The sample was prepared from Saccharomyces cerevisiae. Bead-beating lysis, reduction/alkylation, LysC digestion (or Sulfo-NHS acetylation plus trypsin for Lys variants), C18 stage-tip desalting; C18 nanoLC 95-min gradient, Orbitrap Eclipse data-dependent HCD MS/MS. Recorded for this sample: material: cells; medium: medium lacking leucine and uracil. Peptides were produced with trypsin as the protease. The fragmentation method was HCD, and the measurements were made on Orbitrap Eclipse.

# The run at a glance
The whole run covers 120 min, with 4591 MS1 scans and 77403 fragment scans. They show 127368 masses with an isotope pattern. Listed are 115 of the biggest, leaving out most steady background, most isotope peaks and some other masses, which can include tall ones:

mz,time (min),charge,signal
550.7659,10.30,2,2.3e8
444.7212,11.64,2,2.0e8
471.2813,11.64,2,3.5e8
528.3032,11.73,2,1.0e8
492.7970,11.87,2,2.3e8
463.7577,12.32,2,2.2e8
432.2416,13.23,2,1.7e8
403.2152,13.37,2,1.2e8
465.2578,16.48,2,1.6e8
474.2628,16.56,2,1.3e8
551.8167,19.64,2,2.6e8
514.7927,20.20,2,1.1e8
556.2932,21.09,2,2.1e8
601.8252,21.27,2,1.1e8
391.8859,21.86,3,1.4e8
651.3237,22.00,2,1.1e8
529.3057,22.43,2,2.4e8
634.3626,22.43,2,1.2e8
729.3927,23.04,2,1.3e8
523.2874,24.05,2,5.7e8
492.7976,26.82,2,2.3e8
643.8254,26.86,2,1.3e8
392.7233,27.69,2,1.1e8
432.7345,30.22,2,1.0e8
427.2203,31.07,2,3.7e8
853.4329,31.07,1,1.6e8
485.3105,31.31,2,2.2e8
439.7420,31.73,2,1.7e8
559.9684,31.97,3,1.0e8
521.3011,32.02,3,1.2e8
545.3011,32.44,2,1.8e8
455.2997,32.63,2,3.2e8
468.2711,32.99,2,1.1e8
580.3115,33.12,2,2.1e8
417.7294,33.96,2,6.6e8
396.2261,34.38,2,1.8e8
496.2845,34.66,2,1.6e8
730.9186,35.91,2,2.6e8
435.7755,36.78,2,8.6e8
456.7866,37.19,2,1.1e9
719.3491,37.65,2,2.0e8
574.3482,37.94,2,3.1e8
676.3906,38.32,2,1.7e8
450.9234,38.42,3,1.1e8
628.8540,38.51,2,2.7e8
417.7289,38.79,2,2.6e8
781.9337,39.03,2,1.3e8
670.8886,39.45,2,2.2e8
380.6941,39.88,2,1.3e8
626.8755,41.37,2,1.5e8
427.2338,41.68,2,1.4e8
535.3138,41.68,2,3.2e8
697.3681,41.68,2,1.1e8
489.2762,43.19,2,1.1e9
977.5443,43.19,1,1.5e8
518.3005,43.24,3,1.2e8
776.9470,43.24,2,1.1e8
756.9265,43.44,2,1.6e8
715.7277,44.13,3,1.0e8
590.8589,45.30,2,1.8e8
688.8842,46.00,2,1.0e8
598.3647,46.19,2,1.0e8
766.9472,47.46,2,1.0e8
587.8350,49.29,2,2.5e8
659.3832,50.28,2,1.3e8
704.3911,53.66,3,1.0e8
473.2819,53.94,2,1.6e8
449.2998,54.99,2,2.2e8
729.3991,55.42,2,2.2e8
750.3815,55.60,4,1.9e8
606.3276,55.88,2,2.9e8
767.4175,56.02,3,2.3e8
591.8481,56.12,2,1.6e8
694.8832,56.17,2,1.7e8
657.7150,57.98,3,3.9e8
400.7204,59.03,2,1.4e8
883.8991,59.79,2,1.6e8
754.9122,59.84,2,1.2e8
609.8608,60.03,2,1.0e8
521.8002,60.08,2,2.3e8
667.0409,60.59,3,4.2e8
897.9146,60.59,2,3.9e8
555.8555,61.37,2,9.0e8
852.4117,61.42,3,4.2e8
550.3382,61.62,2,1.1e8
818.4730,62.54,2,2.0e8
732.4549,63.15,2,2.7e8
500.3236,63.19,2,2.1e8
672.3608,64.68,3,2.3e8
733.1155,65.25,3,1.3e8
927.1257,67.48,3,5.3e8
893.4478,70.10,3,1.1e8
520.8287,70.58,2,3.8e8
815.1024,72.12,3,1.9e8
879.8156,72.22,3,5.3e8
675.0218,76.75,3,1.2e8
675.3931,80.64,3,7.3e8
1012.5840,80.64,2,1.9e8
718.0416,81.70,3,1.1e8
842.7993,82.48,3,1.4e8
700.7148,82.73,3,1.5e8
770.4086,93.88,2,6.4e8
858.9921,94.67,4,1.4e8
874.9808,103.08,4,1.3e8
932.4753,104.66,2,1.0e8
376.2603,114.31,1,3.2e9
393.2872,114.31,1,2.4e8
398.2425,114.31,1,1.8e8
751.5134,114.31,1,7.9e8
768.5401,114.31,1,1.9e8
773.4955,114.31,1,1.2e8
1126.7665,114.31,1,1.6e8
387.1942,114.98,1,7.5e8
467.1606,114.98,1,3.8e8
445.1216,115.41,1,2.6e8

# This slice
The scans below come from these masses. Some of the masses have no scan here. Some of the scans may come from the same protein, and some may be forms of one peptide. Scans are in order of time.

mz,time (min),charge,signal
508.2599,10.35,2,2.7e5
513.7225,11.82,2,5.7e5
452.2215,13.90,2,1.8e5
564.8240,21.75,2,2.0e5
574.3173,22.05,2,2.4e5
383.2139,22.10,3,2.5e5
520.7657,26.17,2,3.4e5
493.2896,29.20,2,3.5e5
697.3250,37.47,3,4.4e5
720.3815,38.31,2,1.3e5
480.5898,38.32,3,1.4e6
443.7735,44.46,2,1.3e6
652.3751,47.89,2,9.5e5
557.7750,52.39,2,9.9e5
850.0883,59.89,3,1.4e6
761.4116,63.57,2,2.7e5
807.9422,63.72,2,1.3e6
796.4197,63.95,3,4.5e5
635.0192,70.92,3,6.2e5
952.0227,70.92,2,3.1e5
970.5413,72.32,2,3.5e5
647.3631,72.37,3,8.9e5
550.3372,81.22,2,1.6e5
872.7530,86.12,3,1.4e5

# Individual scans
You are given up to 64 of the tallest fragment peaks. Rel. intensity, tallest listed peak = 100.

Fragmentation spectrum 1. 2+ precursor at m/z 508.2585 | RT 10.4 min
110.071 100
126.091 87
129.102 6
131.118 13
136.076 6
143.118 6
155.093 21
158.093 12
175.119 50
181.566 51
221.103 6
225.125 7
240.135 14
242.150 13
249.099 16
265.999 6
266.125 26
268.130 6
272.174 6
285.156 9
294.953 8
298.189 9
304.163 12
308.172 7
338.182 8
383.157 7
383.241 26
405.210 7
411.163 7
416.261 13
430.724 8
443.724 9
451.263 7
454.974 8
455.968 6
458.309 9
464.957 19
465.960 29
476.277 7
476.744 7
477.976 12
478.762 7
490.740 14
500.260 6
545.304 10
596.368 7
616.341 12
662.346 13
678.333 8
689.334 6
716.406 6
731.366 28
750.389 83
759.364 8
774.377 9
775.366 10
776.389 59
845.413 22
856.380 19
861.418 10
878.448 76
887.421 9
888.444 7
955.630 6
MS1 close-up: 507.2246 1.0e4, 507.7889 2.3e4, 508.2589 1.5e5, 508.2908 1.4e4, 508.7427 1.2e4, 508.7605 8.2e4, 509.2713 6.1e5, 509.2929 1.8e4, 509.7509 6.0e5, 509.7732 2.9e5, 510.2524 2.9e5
First choice: HQGQNIYR
Match confidence: 0.98
Close rivals: none in contention
Protein: Minichromosome maintenance protein 5 (MCM5, P29496)
Ion assignments:
110.07  imm(H)
136.08  imm(Y)
158.09  y1-17
175.12  y1
249.10  b2-17
266.13  b2
338.18  y2
451.26  y3
678.33  b6
750.39  y6
861.42  y7-17
878.45  y7

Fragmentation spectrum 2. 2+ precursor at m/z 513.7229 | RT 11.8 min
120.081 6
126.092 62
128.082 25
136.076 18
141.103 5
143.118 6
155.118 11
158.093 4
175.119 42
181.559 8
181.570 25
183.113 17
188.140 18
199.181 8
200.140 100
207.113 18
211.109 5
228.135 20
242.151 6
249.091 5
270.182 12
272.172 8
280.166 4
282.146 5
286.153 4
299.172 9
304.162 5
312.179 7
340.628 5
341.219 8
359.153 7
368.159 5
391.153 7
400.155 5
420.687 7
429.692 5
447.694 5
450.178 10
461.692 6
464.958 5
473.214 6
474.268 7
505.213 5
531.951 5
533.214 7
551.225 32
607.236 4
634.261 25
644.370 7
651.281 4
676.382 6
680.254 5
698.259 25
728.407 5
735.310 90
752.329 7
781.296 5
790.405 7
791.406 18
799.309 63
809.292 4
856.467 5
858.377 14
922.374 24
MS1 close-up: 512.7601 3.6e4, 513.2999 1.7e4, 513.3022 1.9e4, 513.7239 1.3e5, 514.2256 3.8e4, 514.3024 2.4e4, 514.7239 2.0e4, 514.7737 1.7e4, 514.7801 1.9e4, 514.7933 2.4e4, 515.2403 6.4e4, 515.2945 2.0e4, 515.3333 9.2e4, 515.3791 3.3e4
First choice: NLTM(ox)TC(cam)DR
Match confidence: 0.99
Close rivals: none in contention
Protein: Minichromosome maintenance protein 5 (MCM5, P29496)
Ion assignments:
158.09  y1-17
175.12  y1
200.14  a2
211.11  b2-17
228.14  b2
340.63  y5-18^2
368.16  y6-64^2
391.15  y6-18^2
400.16  y6^2
447.69  y7-18^2
450.18  y3
505.21  prec-17^2
533.21  y4-18
551.23  y4
634.26  y5-64
680.25  y5-18
698.26  y5
735.31  y6-64
781.30  y6-18
799.31  y6

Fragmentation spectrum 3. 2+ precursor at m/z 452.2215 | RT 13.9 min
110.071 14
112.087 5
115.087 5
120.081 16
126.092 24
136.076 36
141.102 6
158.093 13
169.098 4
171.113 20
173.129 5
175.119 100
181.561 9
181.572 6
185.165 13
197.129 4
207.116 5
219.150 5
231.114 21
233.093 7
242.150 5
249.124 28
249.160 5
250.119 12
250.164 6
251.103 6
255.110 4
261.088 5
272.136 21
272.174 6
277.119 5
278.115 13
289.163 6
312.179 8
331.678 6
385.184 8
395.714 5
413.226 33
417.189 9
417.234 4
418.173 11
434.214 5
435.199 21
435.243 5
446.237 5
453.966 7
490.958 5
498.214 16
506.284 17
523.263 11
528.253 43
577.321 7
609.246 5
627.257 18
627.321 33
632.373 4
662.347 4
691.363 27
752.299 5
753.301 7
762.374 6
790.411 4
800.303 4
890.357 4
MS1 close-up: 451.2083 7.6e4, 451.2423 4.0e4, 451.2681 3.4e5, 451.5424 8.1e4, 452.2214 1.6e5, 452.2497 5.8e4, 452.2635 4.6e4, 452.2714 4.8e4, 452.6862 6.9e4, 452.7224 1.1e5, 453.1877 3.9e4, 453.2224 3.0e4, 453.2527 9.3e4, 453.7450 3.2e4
First choice: EFVDTHR
Match confidence: 0.95
Close rivals: none in contention
Protein: Minichromosome maintenance protein 5 (MCM5, P29496)
Ion assignments:
110.07  imm(H)
112.09  imm(R-17)
120.08  imm(F)
158.09  y1-17
175.12  y1
249.12  a2
277.12  b2
312.18  y2
413.23  y3
528.25  y4
627.32  y5

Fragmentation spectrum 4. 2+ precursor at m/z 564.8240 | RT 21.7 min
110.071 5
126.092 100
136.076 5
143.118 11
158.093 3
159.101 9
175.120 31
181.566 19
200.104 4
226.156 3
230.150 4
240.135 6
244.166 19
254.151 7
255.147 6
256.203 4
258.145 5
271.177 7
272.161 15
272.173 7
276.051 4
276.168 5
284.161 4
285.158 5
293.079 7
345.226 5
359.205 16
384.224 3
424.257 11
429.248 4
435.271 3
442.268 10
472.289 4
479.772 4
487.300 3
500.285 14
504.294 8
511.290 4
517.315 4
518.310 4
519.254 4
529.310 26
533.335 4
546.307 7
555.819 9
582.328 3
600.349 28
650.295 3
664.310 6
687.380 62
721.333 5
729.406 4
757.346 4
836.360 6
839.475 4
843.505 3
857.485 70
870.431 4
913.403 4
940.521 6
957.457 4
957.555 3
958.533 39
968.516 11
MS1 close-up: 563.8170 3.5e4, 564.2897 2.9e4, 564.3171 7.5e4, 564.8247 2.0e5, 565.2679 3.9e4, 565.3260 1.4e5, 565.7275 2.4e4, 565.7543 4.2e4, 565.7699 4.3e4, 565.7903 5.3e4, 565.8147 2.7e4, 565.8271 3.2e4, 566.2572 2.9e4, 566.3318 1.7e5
First choice: K(ac)TK(ac)SAGLSPR
Match confidence: 0.90
Close rivals: none in contention
Protein: Uncharacterized protein YGR237C (YGR237C, P50089)
Ion assignments:
126.09  imm(K(ac)-17)
143.12  a1
158.09  y1-17
175.12  y1
230.15  int K(ac)S-28
240.14  int K(ac)S-18
244.17  a2
254.15  b2-18
255.15  y2-17
258.15  int K(ac)S
272.16  b2
272.17  y2
359.21  y3
424.26  b3-18
442.27  b3
472.29  y4
479.77  y9^2
511.29  b4-18
529.31  y5
555.82  prec-18^2
582.33  b5-18
600.35  y6
687.38  y7
940.52  y9-18
958.53  y9

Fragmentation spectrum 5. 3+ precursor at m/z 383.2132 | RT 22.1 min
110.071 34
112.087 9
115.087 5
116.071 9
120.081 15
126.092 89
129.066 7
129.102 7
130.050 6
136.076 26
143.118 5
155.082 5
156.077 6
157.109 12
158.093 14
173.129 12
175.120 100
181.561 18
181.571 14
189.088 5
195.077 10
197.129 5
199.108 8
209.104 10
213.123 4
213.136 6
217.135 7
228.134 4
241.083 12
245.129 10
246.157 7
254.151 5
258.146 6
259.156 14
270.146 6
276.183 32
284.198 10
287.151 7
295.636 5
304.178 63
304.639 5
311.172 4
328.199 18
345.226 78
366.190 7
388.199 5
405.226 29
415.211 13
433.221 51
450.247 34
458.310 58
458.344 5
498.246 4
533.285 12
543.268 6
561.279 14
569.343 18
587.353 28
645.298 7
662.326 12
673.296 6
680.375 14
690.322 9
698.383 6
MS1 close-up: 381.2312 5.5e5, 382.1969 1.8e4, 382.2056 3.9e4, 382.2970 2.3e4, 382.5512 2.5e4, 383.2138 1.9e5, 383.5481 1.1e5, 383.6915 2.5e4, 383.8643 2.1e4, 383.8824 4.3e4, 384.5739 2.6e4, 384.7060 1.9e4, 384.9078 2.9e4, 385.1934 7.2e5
First choice: RFEQELK(ac)R
Match confidence: 0.99
Close rivals: none in contention
Protein: Minichromosome maintenance protein 5 (MCM5, P29496)
Ion assignments:
112.09  imm(R-17)
120.08  imm(F)
126.09  imm(K(ac)-17)
143.12  imm(K(ac))
157.11  y1-18
158.09  y1-17
175.12  y1
276.18  a2
284.20  int LK(ac)
287.15  b2-17
304.18  b2
328.20  y2-17
345.23  y2
405.23  a3
415.21  b3-18
433.22  b3
458.31  y3
533.29  a4
543.27  b4-18
561.28  b4
569.34  y4-18
587.35  y4
662.33  a5
673.30  b5-17
690.32  b5
698.38  y5-17

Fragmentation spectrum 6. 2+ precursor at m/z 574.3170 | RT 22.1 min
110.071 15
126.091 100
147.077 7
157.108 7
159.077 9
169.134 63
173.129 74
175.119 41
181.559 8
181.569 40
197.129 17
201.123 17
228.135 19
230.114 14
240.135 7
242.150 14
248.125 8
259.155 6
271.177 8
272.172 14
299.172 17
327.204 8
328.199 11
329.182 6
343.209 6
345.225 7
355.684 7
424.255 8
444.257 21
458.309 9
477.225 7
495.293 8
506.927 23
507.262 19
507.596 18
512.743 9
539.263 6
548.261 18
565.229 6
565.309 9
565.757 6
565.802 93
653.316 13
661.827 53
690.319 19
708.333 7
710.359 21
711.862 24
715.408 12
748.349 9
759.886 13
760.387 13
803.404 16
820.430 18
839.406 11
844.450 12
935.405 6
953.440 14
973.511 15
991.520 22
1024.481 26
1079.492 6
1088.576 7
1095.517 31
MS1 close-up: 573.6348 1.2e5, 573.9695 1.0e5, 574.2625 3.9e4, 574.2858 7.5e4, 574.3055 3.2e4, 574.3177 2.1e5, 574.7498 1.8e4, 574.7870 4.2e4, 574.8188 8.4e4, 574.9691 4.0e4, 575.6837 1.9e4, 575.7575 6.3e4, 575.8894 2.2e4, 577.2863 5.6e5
The same neutral mass as scan 5, in a different charge state and at about the same time. Recurring here: that scan's b5, y1, y2 and y3.
First choice: RFEQELK(ac)R
Match confidence: 0.99
Close rivals: none in contention
Protein: Minichromosome maintenance protein 5 (MCM5, P29496)
Ion assignments:
126.09  imm(K(ac)-17)
157.11  y1-18
175.12  y1
328.20  y2-17
345.23  y2
458.31  y3
565.31  prec-18^2
565.80  prec-17^2
690.32  b5
715.41  y5
803.40  b6
844.45  y6
973.51  b7
991.52  y7

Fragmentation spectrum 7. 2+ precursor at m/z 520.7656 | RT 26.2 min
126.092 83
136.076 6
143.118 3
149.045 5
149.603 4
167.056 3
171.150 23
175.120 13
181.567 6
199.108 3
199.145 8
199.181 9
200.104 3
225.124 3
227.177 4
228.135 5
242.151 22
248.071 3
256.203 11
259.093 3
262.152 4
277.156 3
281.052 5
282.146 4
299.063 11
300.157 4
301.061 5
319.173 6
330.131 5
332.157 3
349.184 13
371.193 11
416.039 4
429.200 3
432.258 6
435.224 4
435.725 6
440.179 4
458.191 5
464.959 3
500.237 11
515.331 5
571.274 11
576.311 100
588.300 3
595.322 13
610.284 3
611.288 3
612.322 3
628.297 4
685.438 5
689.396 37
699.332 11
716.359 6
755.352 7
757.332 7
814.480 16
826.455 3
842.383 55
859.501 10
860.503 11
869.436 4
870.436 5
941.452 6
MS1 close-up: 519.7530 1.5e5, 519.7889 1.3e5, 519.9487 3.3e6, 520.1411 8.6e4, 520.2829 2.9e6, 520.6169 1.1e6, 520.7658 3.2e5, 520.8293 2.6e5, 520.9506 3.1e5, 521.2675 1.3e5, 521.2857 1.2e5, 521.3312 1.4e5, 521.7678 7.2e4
First choice: VVSC(cam)YISGR
Match confidence: 0.99
Close rivals: none in contention
Protein: Uncharacterized protein YGR237C (YGR237C, P50089)
Ion assignments:
136.08  imm(Y)
171.15  a2
175.12  y1
199.15  b2
319.17  y3
432.26  y4
595.32  y5
755.35  y6
842.38  y7
941.45  y8

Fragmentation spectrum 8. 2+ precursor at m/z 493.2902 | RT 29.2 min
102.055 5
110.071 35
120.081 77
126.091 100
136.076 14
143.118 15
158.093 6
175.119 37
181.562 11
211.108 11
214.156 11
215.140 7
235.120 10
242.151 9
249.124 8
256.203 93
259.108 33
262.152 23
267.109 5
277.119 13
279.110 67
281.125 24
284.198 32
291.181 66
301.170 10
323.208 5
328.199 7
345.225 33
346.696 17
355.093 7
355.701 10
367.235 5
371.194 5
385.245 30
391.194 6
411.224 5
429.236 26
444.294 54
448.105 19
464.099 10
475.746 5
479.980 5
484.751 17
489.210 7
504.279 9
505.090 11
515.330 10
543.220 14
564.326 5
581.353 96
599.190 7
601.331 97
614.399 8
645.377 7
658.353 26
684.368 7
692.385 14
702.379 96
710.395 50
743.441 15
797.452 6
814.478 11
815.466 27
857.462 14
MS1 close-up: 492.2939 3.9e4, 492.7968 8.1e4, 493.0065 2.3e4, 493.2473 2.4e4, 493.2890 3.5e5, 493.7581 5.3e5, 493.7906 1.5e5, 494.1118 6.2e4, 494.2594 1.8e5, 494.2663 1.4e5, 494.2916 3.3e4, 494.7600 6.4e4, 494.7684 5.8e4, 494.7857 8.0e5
First choice: K(ac)LTPIESR
Match confidence: 0.99
Close rivals: none in contention
Protein: Uncharacterized protein YGR237C (YGR237C, P50089)
Ion assignments:
102.06  imm(E)
126.09  imm(K(ac)-17)
143.12  a1
158.09  y1-17
175.12  y1
256.20  a2
262.15  y2
284.20  b2
301.17  y5^2
367.24  b3-18
385.25  b3
391.19  y3
504.28  y4
601.33  y5
684.37  y6-18
702.38  y6
797.45  y7-18
815.47  y7

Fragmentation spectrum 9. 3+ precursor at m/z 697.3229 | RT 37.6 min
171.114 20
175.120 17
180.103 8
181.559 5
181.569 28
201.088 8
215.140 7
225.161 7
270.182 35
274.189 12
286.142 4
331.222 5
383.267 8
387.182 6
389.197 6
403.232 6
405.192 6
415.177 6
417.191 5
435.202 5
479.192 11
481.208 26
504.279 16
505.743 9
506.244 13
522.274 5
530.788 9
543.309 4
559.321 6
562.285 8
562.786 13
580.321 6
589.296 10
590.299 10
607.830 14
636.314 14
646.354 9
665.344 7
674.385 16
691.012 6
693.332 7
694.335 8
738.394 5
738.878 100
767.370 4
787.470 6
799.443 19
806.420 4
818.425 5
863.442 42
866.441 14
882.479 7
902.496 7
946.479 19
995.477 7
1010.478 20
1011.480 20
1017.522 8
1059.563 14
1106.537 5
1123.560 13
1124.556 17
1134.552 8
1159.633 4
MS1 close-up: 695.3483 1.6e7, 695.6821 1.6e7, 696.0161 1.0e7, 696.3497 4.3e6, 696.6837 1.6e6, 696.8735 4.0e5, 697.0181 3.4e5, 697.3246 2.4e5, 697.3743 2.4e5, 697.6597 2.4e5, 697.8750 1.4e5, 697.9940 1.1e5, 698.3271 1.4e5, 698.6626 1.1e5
First choice: VDK(ac)DEQDNSDDLK(ac)TEVR
Match confidence: 0.40
Close rivals: something unlisted (prob. 0.60)
Protein: Uncharacterized protein YGR237C (YGR237C, P50089), if the peptide is right
Ion assignments:
175.12  y1
274.19  y2
403.23  y3
504.28  y4
674.39  y5
787.47  y6
902.50  y7
1017.52  y8

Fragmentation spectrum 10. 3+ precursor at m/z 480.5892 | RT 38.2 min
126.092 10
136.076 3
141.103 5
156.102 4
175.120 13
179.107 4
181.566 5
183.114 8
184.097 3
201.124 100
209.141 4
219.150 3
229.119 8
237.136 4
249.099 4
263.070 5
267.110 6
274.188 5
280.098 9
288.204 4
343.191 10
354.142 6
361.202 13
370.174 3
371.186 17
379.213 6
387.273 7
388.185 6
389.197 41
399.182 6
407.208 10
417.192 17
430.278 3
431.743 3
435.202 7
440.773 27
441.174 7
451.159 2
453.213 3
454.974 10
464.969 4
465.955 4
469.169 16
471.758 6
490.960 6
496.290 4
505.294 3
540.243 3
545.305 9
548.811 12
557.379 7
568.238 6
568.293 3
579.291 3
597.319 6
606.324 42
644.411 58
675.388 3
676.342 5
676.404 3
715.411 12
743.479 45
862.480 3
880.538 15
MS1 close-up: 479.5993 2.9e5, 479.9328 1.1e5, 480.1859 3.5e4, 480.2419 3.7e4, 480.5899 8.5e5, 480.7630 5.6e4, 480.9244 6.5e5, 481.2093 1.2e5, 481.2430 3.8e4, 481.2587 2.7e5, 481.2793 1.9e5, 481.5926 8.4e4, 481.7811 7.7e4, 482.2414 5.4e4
First choice: DLDSEHVSK(ac)IVR
Match confidence: 0.99
Close rivals: none in contention
Protein: Minichromosome maintenance protein 5 (MCM5, P29496)
Ion assignments:
126.09  imm(K(ac)-17)
175.12  y1
201.12  a2
209.14  int HV-28
229.12  b2
237.14  int HV
249.10  int EH-18
267.11  int EH
274.19  y2
354.14  int SEH
387.27  y3
440.77  y7^2
453.21  int SEHV
469.17  int DSEH
496.29  y8-18^2
505.29  y8^2
548.81  y9^2
557.38  y4
597.32  y10-18^2
606.32  y10^2
644.41  y5
743.48  y6
880.54  y7

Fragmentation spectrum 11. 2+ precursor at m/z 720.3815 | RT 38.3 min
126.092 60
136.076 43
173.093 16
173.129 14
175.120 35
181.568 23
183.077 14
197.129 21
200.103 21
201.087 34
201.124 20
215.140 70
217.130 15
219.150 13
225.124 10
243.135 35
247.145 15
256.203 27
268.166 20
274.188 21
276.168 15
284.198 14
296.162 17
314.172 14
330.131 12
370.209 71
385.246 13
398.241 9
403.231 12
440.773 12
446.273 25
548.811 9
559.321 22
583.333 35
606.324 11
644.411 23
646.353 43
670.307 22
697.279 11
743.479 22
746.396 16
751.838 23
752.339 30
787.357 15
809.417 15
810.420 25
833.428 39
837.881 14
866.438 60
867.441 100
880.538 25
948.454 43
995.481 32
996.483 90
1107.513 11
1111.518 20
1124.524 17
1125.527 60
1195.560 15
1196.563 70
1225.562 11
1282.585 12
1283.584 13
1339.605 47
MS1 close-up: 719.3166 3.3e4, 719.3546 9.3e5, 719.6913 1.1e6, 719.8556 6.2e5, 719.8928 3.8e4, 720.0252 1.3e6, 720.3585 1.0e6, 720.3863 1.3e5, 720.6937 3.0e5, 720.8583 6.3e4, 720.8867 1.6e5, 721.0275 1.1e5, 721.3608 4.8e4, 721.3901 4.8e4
Same neutral mass as scan 10, in a different charge state and at about the same time. Recurring here: that scan's y1, y2, y5, y6, y7, y7^2, y9^2 and y10^2.
First choice: DLDSEHVSK(ac)IVR
Match confidence: 0.90
Close rivals: none in contention
Protein: Minichromosome maintenance protein 5 (MCM5, P29496)
Ion assignments:
126.09  imm(K(ac)-17)
175.12  y1
201.12  a2
274.19  y2
440.77  y7^2
548.81  y9^2
606.32  y10^2
644.41  y5
697.28  b6
743.48  y6
880.54  y7

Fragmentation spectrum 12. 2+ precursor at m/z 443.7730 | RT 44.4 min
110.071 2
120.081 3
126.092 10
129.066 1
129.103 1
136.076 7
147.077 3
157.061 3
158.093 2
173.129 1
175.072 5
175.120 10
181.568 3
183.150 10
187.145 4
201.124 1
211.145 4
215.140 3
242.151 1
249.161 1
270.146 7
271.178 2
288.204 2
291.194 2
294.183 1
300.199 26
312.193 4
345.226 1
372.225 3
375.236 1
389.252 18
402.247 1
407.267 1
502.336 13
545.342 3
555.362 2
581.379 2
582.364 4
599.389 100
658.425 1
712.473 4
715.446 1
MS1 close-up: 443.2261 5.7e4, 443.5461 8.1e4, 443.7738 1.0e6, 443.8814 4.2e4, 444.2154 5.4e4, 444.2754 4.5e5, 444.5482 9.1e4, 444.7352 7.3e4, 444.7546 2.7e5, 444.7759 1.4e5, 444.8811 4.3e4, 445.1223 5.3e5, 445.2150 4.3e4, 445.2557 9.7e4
First choice: SSIPITIR
Match confidence: 0.99
Close rivals: none in contention
Protein: Minichromosome maintenance protein 5 (MCM5, P29496)
Ion assignments:
147.08  a2
157.06  b2-18
158.09  y1-17
173.13  int SI-28
175.07  b2
175.12  y1
183.15  int IP-28
187.15  int IT-28
201.12  int SI
211.15  int IP
215.14  int IT
270.15  b3-18
271.18  y2-17
288.20  y2
291.19  y5-18^2
294.18  int PIT-18
300.20  y5^2
312.19  int PIT
372.23  y3-17
389.25  y3
502.34  y4
581.38  y5-18
582.36  y5-17
599.39  y5
712.47  y6

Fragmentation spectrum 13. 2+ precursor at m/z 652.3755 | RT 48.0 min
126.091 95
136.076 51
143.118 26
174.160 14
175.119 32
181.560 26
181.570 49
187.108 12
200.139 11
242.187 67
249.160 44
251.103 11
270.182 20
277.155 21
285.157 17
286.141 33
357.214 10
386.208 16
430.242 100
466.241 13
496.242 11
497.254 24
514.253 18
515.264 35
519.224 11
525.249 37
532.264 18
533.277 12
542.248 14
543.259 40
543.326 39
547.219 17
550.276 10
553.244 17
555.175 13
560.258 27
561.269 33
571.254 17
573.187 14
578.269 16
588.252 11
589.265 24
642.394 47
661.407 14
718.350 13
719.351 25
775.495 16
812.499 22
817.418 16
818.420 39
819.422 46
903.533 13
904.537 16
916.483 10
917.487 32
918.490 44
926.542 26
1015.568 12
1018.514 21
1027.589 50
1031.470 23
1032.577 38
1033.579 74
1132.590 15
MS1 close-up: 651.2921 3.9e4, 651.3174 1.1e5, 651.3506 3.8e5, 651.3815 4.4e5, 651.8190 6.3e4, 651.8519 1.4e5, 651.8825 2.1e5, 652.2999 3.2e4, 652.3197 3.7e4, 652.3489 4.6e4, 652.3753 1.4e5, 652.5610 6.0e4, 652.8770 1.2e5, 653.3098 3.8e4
First choice: YLTNK(ac)VIPGTR
Match confidence: 0.99
Close rivals: none in contention
Protein: Minichromosome maintenance protein 5 (MCM5, P29496)
Ion assignments:
126.09  imm(K(ac)-17)
136.08  imm(Y)
143.12  imm(K(ac))
175.12  y1
249.16  a2
277.16  b2
430.24  y4
543.33  y5
642.39  y6
812.50  y7
926.54  y8
1027.59  y9

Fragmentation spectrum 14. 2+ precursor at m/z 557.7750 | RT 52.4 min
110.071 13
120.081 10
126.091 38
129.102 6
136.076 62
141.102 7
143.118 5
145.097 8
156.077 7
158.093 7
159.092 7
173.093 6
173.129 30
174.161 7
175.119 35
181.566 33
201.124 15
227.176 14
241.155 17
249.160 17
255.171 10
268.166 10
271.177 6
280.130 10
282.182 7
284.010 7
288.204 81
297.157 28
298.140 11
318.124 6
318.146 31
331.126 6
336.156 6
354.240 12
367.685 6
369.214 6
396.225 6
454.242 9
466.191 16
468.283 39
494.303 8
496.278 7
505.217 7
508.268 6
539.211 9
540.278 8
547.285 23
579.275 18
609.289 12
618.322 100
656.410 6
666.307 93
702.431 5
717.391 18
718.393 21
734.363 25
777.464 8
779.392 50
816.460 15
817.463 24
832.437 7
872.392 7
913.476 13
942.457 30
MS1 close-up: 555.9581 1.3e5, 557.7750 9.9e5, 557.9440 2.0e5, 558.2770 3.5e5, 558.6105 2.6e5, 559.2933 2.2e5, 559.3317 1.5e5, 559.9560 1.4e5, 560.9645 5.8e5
First choice: ATYLSIMC(cam)R
Match confidence: 0.99
Close rivals: none in contention
Protein: Minichromosome maintenance protein 5 (MCM5, P29496)
Ion assignments:
136.08  imm(Y)
145.10  a2
158.09  y1-17
173.09  b2
175.12  y1
318.12  y2-17
318.15  b3-18
336.16  b3
466.19  y3
579.28  y4
666.31  y5
779.39  y6
942.46  y7

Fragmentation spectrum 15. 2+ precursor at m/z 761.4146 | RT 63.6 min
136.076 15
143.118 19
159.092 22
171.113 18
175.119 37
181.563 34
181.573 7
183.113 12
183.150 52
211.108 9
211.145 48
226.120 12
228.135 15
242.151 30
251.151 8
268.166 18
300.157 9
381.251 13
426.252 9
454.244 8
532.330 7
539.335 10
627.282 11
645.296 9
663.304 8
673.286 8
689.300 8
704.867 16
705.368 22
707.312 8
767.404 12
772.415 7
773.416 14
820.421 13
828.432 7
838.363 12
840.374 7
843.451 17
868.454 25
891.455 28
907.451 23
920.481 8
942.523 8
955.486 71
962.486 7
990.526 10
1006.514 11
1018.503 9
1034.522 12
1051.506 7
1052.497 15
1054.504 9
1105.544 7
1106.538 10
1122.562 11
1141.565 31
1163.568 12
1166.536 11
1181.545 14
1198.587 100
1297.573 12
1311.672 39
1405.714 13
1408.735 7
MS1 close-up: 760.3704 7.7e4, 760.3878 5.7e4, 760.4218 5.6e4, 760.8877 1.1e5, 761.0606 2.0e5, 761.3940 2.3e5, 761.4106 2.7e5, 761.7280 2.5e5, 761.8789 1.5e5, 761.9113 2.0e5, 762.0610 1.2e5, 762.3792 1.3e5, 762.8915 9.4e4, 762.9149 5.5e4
First choice: LPIGWSTSYQTLR
Match confidence: 0.90
Close rivals: none in contention
Protein: Minichromosome maintenance protein 5 (MCM5, P29496)
Ion assignments:
136.08  imm(Y)
143.12  int IG-28
159.09  imm(W)
171.11  int IG
175.12  y1
183.15  a2
211.15  b2
268.17  int PIG
381.25  b4
454.24  int PIGW
704.87  y12^2
705.37  y12^2+i
767.40  y6
868.45  y7
955.49  y8
1141.57  y9
1198.59  y10
1311.67  y11
1408.74  y12

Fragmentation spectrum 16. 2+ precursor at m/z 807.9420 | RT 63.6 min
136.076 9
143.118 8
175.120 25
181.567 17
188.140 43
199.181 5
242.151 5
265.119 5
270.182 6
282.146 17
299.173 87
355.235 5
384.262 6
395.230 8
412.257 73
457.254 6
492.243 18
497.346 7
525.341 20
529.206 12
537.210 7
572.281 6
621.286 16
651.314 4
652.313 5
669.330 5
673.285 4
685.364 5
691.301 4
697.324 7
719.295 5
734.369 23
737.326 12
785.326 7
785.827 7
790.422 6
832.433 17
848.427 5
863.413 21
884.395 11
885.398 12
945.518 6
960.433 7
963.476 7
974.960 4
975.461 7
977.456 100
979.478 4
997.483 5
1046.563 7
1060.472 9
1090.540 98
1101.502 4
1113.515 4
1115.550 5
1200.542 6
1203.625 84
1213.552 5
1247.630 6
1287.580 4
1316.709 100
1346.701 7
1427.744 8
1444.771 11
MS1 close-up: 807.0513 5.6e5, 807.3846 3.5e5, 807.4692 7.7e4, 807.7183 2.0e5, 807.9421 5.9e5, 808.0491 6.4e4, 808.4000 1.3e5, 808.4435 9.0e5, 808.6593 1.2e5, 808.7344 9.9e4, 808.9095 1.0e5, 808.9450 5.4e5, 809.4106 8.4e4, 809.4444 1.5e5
First choice: K(ac)QLLINELESTER
Match confidence: 0.99
Close rivals: none in contention
Protein: Minichromosome maintenance protein 5 (MCM5, P29496)
Ion assignments:
143.12  a1
175.12  y1
242.15  int QL
282.15  b2-17
299.17  b2
355.24  int QLL
384.26  a3
395.23  b3-17
412.26  b3
492.24  y4
497.35  a4
525.34  b4
621.29  y5
734.37  y6
863.41  y7
960.43  y8-17
977.46  y8
1090.54  y9
1203.63  y10
1316.71  y11
1427.74  y12-17
1444.77  y12

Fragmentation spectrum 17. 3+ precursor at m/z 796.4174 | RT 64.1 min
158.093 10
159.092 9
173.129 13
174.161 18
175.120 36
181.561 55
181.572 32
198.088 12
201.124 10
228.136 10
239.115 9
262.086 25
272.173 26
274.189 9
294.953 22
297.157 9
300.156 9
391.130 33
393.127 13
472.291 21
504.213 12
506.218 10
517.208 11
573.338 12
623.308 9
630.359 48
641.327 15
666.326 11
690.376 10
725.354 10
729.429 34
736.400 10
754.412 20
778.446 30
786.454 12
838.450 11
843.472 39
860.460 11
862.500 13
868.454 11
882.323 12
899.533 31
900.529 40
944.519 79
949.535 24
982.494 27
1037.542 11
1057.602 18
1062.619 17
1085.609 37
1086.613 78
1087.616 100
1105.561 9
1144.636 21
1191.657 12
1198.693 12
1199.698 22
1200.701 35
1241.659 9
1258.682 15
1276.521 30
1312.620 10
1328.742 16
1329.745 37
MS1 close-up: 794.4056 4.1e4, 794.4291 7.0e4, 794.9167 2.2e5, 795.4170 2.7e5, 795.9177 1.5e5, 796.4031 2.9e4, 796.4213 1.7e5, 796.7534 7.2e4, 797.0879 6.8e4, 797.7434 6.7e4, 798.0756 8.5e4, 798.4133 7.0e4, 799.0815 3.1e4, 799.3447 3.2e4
First choice: HTTSITINNFNSITGNTVSLPR
Match confidence: 0.98
Close rivals: none in contention
Protein: Minichromosome maintenance protein 5 (MCM5, P29496)
Ion assignments:
158.09  y1-17
175.12  y1
228.14  y4-17^2
239.12  b2
272.17  y2
472.29  y4
641.33  b6
736.40  b7-18
754.41  b7
786.45  y7
843.47  y8
868.45  b8
944.52  y9
982.49  b9
1057.60  y10
1144.64  y11
1241.66  y12-17
1258.68  y12

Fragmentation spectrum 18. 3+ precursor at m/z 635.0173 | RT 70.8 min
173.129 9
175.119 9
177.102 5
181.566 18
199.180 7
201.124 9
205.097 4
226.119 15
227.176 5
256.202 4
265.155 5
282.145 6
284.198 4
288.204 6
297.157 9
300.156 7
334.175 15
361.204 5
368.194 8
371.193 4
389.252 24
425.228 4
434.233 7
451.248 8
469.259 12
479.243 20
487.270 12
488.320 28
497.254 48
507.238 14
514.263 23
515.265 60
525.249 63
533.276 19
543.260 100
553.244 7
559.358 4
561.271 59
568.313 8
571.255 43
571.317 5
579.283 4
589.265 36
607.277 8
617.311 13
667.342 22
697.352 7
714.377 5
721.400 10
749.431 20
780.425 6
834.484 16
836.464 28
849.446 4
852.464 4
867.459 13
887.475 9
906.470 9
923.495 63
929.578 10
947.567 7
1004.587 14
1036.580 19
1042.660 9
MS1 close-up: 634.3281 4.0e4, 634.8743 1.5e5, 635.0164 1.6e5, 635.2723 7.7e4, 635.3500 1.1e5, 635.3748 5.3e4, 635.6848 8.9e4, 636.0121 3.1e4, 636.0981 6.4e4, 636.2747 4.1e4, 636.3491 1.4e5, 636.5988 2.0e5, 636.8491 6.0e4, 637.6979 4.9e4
First choice: LSPQAAEK(ac)LSSNFVTIR
Match confidence: 0.99
Close rivals: none in contention
Protein: Minichromosome maintenance protein 5 (MCM5, P29496)
Ion assignments:
173.13  a2
175.12  y1
201.12  b2
288.20  y2
297.16  int PQA
368.19  int PQAA
371.19  int AEK(ac)
389.25  y3
425.23  b8-18^2
434.23  b8^2
488.32  y4
568.31  b6
667.34  int PQAAEK(ac)
697.35  b7
749.43  y6
836.46  y7
849.45  b8-18
867.46  b8
906.47  y8-17
923.50  y8
1036.58  y9

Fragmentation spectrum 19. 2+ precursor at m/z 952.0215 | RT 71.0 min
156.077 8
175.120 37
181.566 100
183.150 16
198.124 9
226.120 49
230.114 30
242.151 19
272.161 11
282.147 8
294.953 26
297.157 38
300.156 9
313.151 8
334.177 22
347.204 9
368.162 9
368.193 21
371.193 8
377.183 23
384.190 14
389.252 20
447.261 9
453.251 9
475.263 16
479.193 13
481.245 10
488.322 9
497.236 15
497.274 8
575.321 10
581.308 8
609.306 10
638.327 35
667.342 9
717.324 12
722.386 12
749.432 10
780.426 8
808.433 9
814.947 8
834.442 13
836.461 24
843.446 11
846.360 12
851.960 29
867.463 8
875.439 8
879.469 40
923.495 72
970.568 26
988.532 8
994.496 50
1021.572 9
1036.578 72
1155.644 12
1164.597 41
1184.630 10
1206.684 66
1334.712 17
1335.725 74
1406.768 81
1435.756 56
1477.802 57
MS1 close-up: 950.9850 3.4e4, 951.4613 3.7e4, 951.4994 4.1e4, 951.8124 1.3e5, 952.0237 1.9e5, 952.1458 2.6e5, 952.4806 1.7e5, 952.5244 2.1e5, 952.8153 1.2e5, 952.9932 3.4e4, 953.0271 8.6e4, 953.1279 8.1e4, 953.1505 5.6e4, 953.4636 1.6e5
The same neutral mass as scan 18, in a different charge state and at about the same time. Shared peaks include scan 18's b8, y1, y3, y4, y6, y7, y8 and y9.
First choice: LSPQAAEK(ac)LSSNFVTIR
Match confidence: 0.99
Close rivals: none in contention
Protein: Minichromosome maintenance protein 5 (MCM5, P29496)
Ion assignments:
175.12  y1
297.16  int PQA
313.15  int SPQ
368.19  int PQAA
371.19  int AEK(ac)
384.19  int SPQA
389.25  y3
453.25  y8-18^2
488.32  y4
497.24  int PQAAE
497.27  b5
667.34  int PQAAEK(ac)
749.43  y6
836.46  y7
843.45  y15-17^2
851.96  y15^2
867.46  b8
923.50  y8
1036.58  y9
1206.68  y10
1335.73  y11
1406.77  y12
1477.80  y13

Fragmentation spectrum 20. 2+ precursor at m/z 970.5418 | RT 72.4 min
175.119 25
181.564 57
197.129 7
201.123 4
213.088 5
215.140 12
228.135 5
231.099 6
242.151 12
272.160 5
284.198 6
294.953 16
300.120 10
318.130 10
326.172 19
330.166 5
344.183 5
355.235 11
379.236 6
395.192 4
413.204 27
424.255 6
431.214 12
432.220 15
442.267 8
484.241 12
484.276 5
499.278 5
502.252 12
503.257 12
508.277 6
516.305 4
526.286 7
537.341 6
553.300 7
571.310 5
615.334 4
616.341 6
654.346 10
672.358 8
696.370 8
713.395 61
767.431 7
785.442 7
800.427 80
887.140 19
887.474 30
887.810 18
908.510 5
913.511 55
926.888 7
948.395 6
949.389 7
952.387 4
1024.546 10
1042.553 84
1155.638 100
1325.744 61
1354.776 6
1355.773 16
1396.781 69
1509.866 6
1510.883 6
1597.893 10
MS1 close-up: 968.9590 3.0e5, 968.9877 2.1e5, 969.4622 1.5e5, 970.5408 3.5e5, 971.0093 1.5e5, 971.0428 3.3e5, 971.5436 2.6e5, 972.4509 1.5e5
First choice: ITESLAK(ac)LELSPIAQER
Match confidence: 0.99
Close rivals: none in contention
Protein: Minichromosome maintenance protein 5 (MCM5, P29496)
Ion assignments:
175.12  y1
197.13  b2-18
201.12  int SL
213.09  int TE-18
215.14  b2
231.10  int TE
242.15  int AK(ac)
272.16  int SLA
284.20  int K(ac)L
300.12  int TES-18
318.13  int TES
326.17  b3-18
330.17  int ESL
344.18  b3
355.24  int LAK(ac)
413.20  b4-18
431.21  b4
432.22  y3
442.27  int SLAK(ac)
484.28  int AK(ac)LE
503.26  y4
526.29  b5-18
615.33  b6
616.34  y5
696.37  y6-17
713.40  y6
767.43  b7-18
785.44  b7
800.43  y7
913.51  y8
1024.55  y9-18
1042.55  y9
1155.64  y10
1325.74  y11
1396.78  y12
1509.87  y13

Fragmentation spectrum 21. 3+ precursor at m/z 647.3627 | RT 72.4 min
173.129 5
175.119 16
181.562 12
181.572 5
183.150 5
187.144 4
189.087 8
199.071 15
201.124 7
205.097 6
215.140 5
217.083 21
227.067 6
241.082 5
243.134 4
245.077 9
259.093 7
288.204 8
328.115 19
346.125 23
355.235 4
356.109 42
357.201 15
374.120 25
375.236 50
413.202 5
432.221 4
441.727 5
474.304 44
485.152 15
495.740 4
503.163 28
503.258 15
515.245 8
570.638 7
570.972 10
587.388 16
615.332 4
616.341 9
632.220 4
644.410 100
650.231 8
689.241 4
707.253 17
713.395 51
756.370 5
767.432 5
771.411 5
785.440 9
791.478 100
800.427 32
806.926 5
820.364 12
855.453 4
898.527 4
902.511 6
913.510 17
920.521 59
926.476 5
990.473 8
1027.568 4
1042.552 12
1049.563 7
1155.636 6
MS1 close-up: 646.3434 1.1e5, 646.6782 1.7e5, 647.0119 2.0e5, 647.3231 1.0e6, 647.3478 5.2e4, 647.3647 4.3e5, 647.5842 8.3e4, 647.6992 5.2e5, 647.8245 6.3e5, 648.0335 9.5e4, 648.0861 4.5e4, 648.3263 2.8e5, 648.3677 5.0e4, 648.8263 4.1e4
The same neutral mass as scan 20, at another charge and at about the same time. The peaks in common include scan 20's y3, y4, y5, y6, y7, y8, y9 and y10.
First choice: ITESLAK(ac)LELSPIAQER
Match confidence: 0.99
Close rivals: none in contention
Protein: Minichromosome maintenance protein 5 (MCM5, P29496)
Ion assignments:
175.12  y1
187.14  a2
215.14  b2
355.24  int LAK(ac)
357.20  y6^2
413.20  b4-18
432.22  y3
503.26  y4
615.33  b6
616.34  y5
713.40  y6
767.43  b7-18
785.44  b7
800.43  y7
898.53  b8
913.51  y8
1027.57  b9
1042.55  y9
1155.64  y10

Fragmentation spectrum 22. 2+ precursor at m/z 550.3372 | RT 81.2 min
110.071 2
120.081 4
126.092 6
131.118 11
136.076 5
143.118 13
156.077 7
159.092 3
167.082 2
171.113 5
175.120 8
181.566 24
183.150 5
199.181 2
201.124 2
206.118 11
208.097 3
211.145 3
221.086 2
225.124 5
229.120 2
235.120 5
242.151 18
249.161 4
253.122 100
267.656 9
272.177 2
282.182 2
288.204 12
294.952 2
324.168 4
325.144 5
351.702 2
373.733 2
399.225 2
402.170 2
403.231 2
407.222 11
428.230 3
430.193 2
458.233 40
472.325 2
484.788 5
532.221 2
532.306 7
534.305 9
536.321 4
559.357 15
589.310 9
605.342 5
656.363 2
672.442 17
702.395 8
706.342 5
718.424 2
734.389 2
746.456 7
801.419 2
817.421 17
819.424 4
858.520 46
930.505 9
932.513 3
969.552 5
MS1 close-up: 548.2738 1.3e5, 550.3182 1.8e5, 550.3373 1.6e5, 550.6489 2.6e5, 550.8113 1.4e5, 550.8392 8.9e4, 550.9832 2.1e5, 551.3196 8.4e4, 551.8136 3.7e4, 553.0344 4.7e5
First choice: LQWLSALIR
Match confidence: 0.99
Close rivals: none in contention
Protein: Uncharacterized protein YGR237C (YGR237C, P50089)
Ion assignments:
159.09  imm(W)
175.12  y1
225.12  b2-17
242.15  b2
288.20  y2
428.23  b3
472.33  y4
484.79  y8-18^2
559.36  y5
672.44  y6
858.52  y7
969.55  y8-17

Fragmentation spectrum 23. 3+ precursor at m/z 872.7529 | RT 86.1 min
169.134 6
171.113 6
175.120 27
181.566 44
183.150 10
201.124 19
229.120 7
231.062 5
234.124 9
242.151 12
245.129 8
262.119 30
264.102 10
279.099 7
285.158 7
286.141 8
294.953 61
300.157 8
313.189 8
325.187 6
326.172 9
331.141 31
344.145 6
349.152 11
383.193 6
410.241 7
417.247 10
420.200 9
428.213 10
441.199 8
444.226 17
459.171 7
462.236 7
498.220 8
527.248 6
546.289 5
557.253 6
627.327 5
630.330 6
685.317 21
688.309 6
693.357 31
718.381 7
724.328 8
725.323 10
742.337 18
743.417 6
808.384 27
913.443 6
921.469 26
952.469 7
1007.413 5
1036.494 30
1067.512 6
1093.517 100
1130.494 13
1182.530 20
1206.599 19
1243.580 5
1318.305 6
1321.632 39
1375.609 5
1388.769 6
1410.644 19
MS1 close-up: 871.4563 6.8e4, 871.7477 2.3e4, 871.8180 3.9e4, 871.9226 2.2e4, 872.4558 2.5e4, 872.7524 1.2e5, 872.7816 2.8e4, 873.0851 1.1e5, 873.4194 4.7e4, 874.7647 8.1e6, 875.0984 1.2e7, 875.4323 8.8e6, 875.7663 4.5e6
First choice: K(ac)AADEQGPIDDIDIGDLDFELER
Match confidence: 0.75
Close rivals: (ac)-KAADEQGPIDDIDIGDLDFELER (prob. 0.20)
Localization is not certain.
Protein: Uncharacterized protein YGR237C (YGR237C, P50089)
Ion assignments (best match):
171.11  int IG
175.12  y1
201.12  int ID-28
229.12  int ID
231.06  int DD
242.15  b2
286.14  int DIG
313.19  b3
326.17  int PID
344.15  int IDD
383.19  int GPID
417.25  y3
420.20  b8^2
428.21  b4
441.20  int PIDD
459.17  int DDID
546.29  y4
557.25  b5
685.32  b6
693.36  y5
724.33  b7-18
742.34  b7
808.38  y6
921.47  y7
952.47  b9
1036.49  y8
1067.51  b10
1093.52  y9
1182.53  b11
1206.60  y10
1321.63  y11
1410.64  b13

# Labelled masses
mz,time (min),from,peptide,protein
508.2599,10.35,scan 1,HQGQNIYR,MCM5
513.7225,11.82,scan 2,NLTM(ox)TC(cam)DR,MCM5
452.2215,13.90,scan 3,EFVDTHR,MCM5
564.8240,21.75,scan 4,K(ac)TK(ac)SAGLSPR,YGR237C
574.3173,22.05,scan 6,RFEQELK(ac)R,MCM5
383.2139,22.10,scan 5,RFEQELK(ac)R,MCM5
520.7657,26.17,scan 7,VVSC(cam)YISGR,YGR237C
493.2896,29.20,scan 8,K(ac)LTPIESR,YGR237C
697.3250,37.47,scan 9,VDK(ac)DEQDNSDDLK(ac)TEVR (only a guess),"YGR237C, if the peptide is right"
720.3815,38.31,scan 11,DLDSEHVSK(ac)IVR,MCM5
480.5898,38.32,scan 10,DLDSEHVSK(ac)IVR,MCM5
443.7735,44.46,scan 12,SSIPITIR,MCM5
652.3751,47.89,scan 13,YLTNK(ac)VIPGTR,MCM5
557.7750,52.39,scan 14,ATYLSIMC(cam)R,MCM5
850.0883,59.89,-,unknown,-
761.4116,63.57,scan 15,LPIGWSTSYQTLR,MCM5
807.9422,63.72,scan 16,K(ac)QLLINELESTER,MCM5
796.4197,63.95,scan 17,HTTSITINNFNSITGNTVSLPR,MCM5
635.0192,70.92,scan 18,LSPQAAEK(ac)LSSNFVTIR,MCM5
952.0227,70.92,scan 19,LSPQAAEK(ac)LSSNFVTIR,MCM5
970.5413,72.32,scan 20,ITESLAK(ac)LELSPIAQER,MCM5
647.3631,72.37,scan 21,ITESLAK(ac)LELSPIAQER,MCM5
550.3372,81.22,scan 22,LQWLSALIR,YGR237C
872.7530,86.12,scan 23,K(ac)AADEQGPIDDIDIGDLDFELER (site uncertain),YGR237C

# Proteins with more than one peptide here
- Scans 1, 2, 3, 5, 6, 10, 11, 12, 13, 14, 15, 16, 17, 18, 19, 20 and 21: 13 peptides of Minichromosome maintenance protein 5 (MCM5, P29496). These scans cover residues 150-161, 176-184, 188-209, 273-291, 614-651, 659-675, 713-720, 722-734, 736-742 and 765-772 of its 775 residues.
- Scans 4, 7, 8, 22 and 23: 5 peptides of Uncharacterized protein YGR237C (YGR237C, P50089). These scans cover residues 154-176, 338-346, 552-560, 636-643 and 705-714 of its 785 residues. Scan 9 may belong here too.